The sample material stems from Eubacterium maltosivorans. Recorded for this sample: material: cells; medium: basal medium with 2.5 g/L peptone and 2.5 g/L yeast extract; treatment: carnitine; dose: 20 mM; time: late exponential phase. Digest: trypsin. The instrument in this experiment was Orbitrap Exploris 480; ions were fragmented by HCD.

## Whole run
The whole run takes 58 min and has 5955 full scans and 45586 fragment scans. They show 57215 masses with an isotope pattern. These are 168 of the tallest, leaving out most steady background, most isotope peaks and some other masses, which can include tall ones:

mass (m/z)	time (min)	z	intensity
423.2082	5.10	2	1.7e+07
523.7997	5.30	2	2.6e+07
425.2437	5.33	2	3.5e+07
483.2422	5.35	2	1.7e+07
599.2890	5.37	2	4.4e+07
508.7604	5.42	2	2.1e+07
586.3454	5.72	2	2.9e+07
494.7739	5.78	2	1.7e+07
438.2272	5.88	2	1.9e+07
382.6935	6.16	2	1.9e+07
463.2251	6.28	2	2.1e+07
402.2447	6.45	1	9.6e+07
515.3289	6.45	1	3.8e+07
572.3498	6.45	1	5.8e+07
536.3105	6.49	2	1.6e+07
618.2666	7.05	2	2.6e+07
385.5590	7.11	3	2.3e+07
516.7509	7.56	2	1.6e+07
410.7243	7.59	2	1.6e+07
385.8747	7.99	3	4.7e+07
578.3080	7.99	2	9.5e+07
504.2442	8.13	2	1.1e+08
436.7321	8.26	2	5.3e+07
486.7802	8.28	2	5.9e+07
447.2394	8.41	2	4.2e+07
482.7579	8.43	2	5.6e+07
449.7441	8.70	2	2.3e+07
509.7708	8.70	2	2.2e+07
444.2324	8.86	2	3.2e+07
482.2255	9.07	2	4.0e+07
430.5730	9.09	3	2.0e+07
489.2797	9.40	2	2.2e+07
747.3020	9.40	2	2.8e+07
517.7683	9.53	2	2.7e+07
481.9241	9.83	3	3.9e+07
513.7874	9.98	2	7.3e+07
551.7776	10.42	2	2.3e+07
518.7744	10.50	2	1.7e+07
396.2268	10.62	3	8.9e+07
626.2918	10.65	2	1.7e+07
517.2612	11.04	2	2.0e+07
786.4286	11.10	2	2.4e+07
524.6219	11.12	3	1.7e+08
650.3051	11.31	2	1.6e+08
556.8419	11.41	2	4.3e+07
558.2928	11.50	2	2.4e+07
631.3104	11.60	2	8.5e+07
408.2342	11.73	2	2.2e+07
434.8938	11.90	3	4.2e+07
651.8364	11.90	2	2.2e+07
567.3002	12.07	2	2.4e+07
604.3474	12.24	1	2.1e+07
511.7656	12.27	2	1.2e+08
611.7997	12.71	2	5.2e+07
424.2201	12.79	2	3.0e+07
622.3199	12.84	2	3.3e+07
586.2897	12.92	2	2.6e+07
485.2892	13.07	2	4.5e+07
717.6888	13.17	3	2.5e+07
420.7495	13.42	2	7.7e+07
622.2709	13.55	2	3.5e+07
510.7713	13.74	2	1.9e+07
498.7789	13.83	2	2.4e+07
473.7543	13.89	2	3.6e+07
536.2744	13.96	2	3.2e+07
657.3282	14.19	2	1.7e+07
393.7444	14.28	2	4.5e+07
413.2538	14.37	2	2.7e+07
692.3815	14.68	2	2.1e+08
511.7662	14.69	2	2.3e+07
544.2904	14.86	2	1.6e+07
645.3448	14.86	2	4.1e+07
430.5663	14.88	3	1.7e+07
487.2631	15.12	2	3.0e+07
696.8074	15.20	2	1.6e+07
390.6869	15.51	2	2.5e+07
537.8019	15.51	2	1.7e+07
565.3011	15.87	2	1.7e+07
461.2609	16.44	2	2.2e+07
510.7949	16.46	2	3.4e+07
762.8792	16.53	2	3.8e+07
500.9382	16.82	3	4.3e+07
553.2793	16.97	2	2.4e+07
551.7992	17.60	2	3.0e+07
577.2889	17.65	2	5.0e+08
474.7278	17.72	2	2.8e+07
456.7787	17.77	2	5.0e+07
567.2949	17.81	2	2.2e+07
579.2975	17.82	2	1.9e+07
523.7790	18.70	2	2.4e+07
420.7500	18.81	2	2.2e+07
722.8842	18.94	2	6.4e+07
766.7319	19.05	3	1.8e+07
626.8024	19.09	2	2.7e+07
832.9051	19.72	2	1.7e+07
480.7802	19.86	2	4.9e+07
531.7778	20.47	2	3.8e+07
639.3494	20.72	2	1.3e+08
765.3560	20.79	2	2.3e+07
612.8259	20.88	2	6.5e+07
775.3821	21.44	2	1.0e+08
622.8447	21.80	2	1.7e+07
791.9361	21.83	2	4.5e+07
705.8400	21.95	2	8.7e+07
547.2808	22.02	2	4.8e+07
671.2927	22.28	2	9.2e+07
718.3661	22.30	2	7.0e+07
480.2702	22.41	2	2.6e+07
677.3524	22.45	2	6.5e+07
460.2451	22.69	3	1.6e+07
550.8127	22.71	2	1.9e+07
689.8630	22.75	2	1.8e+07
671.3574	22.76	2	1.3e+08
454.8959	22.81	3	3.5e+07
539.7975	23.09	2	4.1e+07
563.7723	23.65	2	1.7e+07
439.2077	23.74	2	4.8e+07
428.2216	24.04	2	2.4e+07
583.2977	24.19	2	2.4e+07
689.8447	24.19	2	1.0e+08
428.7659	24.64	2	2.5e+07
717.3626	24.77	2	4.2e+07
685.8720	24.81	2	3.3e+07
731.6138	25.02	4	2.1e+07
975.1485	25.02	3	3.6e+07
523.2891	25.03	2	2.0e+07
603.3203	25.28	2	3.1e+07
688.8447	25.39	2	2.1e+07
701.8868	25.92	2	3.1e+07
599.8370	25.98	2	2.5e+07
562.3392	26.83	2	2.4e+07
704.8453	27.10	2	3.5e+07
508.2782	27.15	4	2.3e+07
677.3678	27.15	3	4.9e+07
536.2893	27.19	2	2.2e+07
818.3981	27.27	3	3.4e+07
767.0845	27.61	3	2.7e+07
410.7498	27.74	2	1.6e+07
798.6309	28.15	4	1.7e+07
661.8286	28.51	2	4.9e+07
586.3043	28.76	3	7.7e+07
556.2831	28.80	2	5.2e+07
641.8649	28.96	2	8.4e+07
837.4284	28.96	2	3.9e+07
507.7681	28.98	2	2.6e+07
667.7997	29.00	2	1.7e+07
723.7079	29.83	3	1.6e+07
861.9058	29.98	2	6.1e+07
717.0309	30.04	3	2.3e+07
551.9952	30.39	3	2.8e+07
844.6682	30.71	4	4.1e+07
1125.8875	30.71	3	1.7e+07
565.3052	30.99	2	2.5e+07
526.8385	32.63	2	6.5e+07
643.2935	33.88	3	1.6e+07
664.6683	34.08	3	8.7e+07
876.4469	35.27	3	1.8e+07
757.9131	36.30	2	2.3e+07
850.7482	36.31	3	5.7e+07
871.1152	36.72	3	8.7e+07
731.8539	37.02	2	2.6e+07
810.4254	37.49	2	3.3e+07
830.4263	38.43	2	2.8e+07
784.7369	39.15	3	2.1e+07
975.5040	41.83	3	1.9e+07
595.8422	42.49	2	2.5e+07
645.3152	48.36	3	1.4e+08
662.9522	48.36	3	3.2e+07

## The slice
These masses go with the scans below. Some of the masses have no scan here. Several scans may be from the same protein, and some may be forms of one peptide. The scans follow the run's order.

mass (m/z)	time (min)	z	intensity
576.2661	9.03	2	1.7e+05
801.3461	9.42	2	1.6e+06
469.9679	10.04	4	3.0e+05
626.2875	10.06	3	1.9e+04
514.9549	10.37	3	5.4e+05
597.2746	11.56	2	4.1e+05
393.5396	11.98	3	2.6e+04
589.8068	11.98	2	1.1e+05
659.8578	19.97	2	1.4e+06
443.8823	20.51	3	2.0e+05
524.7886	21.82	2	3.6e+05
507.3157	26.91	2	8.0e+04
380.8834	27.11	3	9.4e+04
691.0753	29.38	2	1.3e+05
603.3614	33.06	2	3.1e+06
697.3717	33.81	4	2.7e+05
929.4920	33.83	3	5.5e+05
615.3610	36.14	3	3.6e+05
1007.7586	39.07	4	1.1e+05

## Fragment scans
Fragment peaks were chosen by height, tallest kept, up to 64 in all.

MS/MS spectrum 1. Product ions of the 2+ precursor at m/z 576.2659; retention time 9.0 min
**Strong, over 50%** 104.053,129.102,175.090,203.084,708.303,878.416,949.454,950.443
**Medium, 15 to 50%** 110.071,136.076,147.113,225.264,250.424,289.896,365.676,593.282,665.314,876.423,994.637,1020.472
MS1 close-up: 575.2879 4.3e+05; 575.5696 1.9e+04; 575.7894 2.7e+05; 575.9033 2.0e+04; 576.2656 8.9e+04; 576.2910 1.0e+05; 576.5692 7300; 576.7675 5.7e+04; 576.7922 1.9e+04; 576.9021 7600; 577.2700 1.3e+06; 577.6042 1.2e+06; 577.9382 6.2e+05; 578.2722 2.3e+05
Fragment matches:
M immonium	104.053
y1-H2O	129.102
y1	147.113
a2	175.090
b2	203.084
y5	593.282
y6	708.303
y8	878.416
y9	949.454
y10	1020.472
Suggested sequence: MAAGIDTSEEK (99%)
From: Trimethylamine methyltransferase (CPZ25_013025, A0A4V1GM65)

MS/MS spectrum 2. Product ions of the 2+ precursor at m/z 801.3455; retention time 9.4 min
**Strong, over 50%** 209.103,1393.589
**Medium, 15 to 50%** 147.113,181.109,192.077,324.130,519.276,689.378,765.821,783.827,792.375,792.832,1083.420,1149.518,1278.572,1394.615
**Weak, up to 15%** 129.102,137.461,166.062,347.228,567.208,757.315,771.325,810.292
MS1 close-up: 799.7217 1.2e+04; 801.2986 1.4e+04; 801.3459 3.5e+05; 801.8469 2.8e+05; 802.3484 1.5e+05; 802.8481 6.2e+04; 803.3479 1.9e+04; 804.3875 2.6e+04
Fragment matches:
y1-H2O	129.102
y1	147.113
a2	181.109
b2	209.103
b3	324.130
y3	347.228
y5	519.276
b5	567.208
y7	689.378
y14-NH3++	757.315
y14++	765.821
prec-NH3++	792.832
b7	810.292
b10	1083.420
y11	1149.518
y12	1278.572
y13	1393.589
Suggested sequence: AHDENNECGIGDTVK (99%)
From: Small ribosomal subunit protein uS17 (rpsQ, A0A4P9C8B3)

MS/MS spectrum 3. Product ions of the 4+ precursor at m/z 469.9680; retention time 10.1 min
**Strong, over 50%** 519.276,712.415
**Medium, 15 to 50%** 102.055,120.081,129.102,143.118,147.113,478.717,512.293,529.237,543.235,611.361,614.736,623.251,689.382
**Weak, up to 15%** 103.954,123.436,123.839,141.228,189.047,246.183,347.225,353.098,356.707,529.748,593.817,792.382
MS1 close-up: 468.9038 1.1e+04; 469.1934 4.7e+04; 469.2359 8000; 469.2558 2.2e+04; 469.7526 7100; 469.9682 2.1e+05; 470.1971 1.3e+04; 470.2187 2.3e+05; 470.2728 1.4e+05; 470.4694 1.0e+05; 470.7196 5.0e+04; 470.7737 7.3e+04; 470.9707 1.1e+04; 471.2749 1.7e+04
Relative to scan 2, this peptide measures about 275.17 Da heavier. Shared peaks include scan 2's y1, y3, y5 and y7.
Fragment matches:
E immonium	102.055
F immonium	120.081
y1-H2O	129.102
y1	147.113
y2	246.183
y3	347.225
b8++	478.717
y5	519.276
b9++	543.235
b11-NH3++	614.736
b11++	623.251
y7	689.382
y8	792.382
Suggested sequence: FKAHDENNECGIGDTVK (99%)
From: Small ribosomal subunit protein uS17 (rpsQ, A0A4P9C8B3)

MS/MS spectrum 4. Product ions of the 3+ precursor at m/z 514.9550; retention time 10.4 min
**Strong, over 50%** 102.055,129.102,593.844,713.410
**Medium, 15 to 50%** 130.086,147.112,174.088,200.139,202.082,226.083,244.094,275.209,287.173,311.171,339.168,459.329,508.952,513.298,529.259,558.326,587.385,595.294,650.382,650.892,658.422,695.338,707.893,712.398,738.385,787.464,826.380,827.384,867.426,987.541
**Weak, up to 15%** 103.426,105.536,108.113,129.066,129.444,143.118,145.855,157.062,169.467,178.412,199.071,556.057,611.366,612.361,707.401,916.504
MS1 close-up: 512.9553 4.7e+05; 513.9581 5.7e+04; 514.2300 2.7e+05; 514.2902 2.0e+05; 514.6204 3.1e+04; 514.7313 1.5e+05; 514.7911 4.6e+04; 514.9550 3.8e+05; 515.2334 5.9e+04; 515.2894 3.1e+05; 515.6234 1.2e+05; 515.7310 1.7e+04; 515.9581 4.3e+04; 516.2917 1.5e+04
Fragment matches:
a1	102.055
y1-H2O	129.102
y1-NH3	130.086
y1	147.112
int. AK	200.139
b2-H2O	226.083
b2	244.094
y2	275.209
b3-H2O	339.168
y4	459.329
prec-H2O+++	508.952
y10++	558.326
y5	587.385
y11++	593.844
y12++	650.382
y6	658.422
y13++	707.401
b7-H2O	738.385
y7	787.464
b8-H2O	867.426
y8	916.504
y9	987.541
Suggested sequence: ENIAKAEEAQALKK (99%)
From: Large ribosomal subunit protein bL9 (rplI, A0A4V1GM67)

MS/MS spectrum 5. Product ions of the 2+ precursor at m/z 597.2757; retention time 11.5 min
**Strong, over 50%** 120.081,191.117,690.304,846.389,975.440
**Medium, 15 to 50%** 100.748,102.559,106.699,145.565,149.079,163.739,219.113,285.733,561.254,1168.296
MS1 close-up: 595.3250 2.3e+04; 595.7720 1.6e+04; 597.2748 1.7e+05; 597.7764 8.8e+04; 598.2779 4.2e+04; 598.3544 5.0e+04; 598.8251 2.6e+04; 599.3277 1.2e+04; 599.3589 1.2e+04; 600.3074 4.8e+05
Fragment matches:
F immonium	120.081
a2	191.117
b2	219.113
y4	561.254
y5	690.304
y7	846.389
y8	975.440
Suggested sequence: AFEGVEEQER (90%)
From: Trimethylamine methyltransferase (CPZ25_013025, A0A4V1GM65)

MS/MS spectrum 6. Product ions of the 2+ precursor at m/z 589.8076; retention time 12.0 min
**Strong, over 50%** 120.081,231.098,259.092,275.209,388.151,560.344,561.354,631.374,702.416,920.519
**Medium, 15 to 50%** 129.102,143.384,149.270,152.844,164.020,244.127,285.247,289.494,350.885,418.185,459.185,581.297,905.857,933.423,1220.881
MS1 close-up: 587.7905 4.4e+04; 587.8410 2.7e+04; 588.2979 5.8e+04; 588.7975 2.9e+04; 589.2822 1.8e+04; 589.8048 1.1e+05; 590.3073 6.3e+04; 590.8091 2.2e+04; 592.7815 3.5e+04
Fragment matches:
F immonium	120.081
y1-H2O	129.102
a2	231.098
int. DK	244.127
b2	259.092
y2	275.209
b3-H2O	388.151
b4-H2O	459.185
y5	560.344
prec-NH3++	581.297
y6	631.374
y7	702.416
y9	920.519
Suggested sequence: EEFAAAGLDKK (99%)
From: GMP synthase (glutamine-hydrolyzing) (CPZ25_011430, A0A4V1GM36)

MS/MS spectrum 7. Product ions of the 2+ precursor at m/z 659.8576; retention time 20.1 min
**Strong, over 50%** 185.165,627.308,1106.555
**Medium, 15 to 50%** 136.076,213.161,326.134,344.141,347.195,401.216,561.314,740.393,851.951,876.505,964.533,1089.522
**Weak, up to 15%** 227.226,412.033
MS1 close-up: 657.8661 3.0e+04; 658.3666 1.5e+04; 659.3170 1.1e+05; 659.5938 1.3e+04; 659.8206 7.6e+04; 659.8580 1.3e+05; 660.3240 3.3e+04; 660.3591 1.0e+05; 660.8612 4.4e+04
Fragment matches:
a2	185.165
b2	213.161
y3	347.195
y5	561.314
b6-H2O	627.308
b7-H2O	740.393
y8	876.505
y10-NH3	1089.522
y10	1106.555
Suggested sequence: VIDDTTITIAEK (90%)
From: Large ribosomal subunit protein bL9 (rplI, A0A4V1GM67)

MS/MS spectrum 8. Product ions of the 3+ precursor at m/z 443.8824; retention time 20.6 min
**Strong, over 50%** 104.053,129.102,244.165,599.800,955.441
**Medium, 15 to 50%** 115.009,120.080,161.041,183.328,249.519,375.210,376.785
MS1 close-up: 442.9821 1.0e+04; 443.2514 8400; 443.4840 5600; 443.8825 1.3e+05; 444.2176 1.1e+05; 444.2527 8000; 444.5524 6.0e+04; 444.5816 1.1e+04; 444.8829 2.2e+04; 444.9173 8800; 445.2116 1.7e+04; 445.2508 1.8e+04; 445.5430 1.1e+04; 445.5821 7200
Fragment matches:
M immonium	104.053
F immonium	120.080
y1-H2O	129.102
y2	244.165
y3	375.210
y9++	599.800
b7	955.441
Suggested sequence: MYREEFVMPK (90%)
From: Trimethylamine methyltransferase (CPZ25_013025, A0A4V1GM65)

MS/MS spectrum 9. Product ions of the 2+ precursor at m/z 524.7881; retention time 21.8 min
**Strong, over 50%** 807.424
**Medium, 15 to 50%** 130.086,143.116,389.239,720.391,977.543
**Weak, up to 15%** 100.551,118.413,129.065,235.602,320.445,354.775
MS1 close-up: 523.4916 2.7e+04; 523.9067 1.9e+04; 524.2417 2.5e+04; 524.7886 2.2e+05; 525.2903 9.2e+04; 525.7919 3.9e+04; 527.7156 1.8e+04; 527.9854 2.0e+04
Fragment matches:
b2	129.065
y1-NH3	130.086
y3	389.239
y6	720.391
y7	807.424
y9	977.543
Suggested sequence: AGLSTMVLEK (99%)
From: Thioredoxin reductase (trxB, A0A4P9CAV6)

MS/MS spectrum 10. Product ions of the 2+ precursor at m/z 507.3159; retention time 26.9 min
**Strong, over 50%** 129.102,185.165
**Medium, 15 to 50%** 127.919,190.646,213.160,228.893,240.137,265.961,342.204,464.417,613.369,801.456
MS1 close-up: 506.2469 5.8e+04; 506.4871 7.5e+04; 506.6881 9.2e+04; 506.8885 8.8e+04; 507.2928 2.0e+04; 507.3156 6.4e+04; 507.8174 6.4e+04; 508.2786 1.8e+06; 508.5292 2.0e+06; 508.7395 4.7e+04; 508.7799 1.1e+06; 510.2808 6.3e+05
Fragment matches:
a2	185.165
b2	213.160
b3	342.204
y7	801.456
Suggested sequence: LVEIVEKAL (90%)
From: Small ribosomal subunit protein uS17 (rpsQ, A0A4P9C8B3)

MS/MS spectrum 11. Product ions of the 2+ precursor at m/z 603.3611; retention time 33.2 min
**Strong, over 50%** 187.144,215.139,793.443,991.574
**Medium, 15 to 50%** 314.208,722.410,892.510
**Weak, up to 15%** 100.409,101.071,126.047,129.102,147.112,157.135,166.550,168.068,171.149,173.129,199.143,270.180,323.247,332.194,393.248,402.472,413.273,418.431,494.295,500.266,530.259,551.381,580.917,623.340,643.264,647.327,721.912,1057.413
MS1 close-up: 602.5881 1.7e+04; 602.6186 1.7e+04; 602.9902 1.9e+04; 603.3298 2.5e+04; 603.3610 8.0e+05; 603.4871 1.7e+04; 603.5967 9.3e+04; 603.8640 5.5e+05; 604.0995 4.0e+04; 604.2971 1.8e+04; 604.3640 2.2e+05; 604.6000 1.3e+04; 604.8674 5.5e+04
Fragment matches:
y1-H2O	129.102
y1	147.112
int. VV-CO	171.149
a2	187.144
int. VV	199.143
b2	215.139
int. VVA	270.180
b3	314.208
y3	393.248
b4	413.273
y4	494.295
y5	623.340
y6	722.410
y7	793.443
y8	892.510
y9	991.574
Suggested sequence: TIVVAVETFVK (99%)
From: Small ribosomal subunit protein uS17 (rpsQ, A0A4P9C8B3)

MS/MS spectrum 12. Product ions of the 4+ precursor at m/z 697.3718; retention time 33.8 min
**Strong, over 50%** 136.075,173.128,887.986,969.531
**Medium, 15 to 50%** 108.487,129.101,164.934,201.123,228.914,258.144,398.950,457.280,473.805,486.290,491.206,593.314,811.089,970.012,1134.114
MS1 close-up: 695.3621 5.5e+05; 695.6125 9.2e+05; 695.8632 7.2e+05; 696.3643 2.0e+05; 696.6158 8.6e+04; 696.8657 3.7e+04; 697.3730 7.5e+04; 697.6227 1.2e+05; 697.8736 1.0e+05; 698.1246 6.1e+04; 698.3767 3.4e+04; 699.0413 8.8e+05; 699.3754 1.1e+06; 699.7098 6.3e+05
Fragment matches:
y1-H2O	129.101
Y immonium	136.075
a2	173.128
b2	201.123
b3	258.144
y4	457.280
y16++	887.986
y17++	969.531
y20++	1134.114
Suggested sequence: SLGVYSEIYPHDITKAELEALPNVK (90%)
From: GMP synthase (glutamine-hydrolyzing) (CPZ25_011430, A0A4V1GM36)

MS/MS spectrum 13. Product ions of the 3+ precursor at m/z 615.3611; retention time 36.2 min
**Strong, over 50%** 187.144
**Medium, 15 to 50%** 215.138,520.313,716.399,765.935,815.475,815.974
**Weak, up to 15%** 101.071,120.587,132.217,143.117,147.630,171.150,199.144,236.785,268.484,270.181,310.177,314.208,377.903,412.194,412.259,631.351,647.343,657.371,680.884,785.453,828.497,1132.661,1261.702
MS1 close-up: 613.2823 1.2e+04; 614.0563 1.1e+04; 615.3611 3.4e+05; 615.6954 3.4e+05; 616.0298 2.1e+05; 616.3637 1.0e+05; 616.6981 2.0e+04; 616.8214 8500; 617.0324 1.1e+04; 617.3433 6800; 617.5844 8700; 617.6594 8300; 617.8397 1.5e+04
Compared with scan 11, this peptide measures about 638.35 Da heavier. The peaks in common include that scan's b2 and b3. Moved by the same mass: that scan's y4 to 1132.661 (y9 here), y5 to 1261.702 (y10 here).
Fragment matches:
int. VV-CO	171.150
a2	187.144
int. VV	199.144
b2	215.138
int. VVA	270.181
y2	310.177
b3	314.208
y4	520.313
y10++	631.351
y5	657.371
y11++	680.884
y12++	716.399
y13++	765.935
y14++	815.475
y14++ isotope	815.974
y9	1132.661
y10	1261.702
Suggested sequence: TIVVAVETFVKHPLYK (99%)
From: Small ribosomal subunit protein uS17 (rpsQ, A0A4P9C8B3)

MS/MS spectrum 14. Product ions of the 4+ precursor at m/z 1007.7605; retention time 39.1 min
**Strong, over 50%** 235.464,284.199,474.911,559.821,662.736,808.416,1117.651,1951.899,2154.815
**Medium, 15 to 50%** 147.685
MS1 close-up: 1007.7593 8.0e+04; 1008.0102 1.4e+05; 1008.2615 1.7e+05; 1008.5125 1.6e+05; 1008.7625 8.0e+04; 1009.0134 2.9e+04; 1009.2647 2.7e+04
Fragment matches:
b3	284.199
y8	808.416
y11	1117.651
Suggested sequence: GIIVNGGPNNVVDGEKIDVGPWVYEADCPVLAVDHAPAK (60%) / something else (40%)
From: GMP synthase (glutamine-hydrolyzing) (CPZ25_011430, A0A4V1GM36), if the peptide is right

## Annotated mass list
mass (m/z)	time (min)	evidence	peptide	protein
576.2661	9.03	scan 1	MAAGIDTSEEK	Trimethylamine methyltransferase (A0A4V1GM65)
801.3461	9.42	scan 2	AHDENNECGIGDTVK	rpsQ
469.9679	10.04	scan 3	FKAHDENNECGIGDTVK	rpsQ
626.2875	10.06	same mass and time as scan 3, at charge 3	FKAHDENNECGIGDTVK	rpsQ
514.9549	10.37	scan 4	ENIAKAEEAQALKK	rplI
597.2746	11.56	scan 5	AFEGVEEQER	Trimethylamine methyltransferase (A0A4V1GM65)
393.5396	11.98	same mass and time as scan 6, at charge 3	EEFAAAGLDKK	GMP synthase (glutamine-hydrolyzing) (A0A4V1GM36)
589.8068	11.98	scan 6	EEFAAAGLDKK	GMP synthase (glutamine-hydrolyzing) (A0A4V1GM36)
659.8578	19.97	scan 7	VIDDTTITIAEK	rplI
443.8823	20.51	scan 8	MYREEFVMPK	Trimethylamine methyltransferase (A0A4V1GM65)
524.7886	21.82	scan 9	AGLSTMVLEK	trxB
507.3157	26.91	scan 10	LVEIVEKAL	rpsQ
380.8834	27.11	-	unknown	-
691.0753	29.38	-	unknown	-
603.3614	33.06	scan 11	TIVVAVETFVK	rpsQ
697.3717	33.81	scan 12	SLGVYSEIYPHDITKAELEALPNVK	GMP synthase (glutamine-hydrolyzing) (A0A4V1GM36)
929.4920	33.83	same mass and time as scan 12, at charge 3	SLGVYSEIYPHDITKAELEALPNVK	GMP synthase (glutamine-hydrolyzing) (A0A4V1GM36)
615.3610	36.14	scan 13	TIVVAVETFVKHPLYK	rpsQ
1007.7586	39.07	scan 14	GIIVNGGPNNVVDGEKIDVGPWVYEADCPVLAVDHAPAK (uncertain)	GMP synthase (glutamine-hydrolyzing) (A0A4V1GM36), if the peptide is right

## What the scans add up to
- Scans 1, 5 and 8: 3 peptides of Trimethylamine methyltransferase (CPZ25_013025, A0A4V1GM65). These scans cover residues 186-195, 378-388 and 411-420 of its 478 residues.
- Scans 2, 3, 10, 11 and 13: 5 peptides of Small ribosomal subunit protein uS17 (rpsQ, A0A4P9C8B3). These scans cover residues 22-37, 46-62 and 77-85 of its 85 residues.
- Scans 4 and 7: 2 peptides of Large ribosomal subunit protein bL9 (rplI, A0A4V1GM67). These scans cover residues 42-55 and 71-82 of its 149 residues.
- Scans 6 and 12: 2 peptides of GMP synthase (glutamine-hydrolyzing) (CPZ25_011430, A0A4V1GM36). These scans cover residues 25-49 and 343-353 of its 435 residues. Scan 14 may belong here too.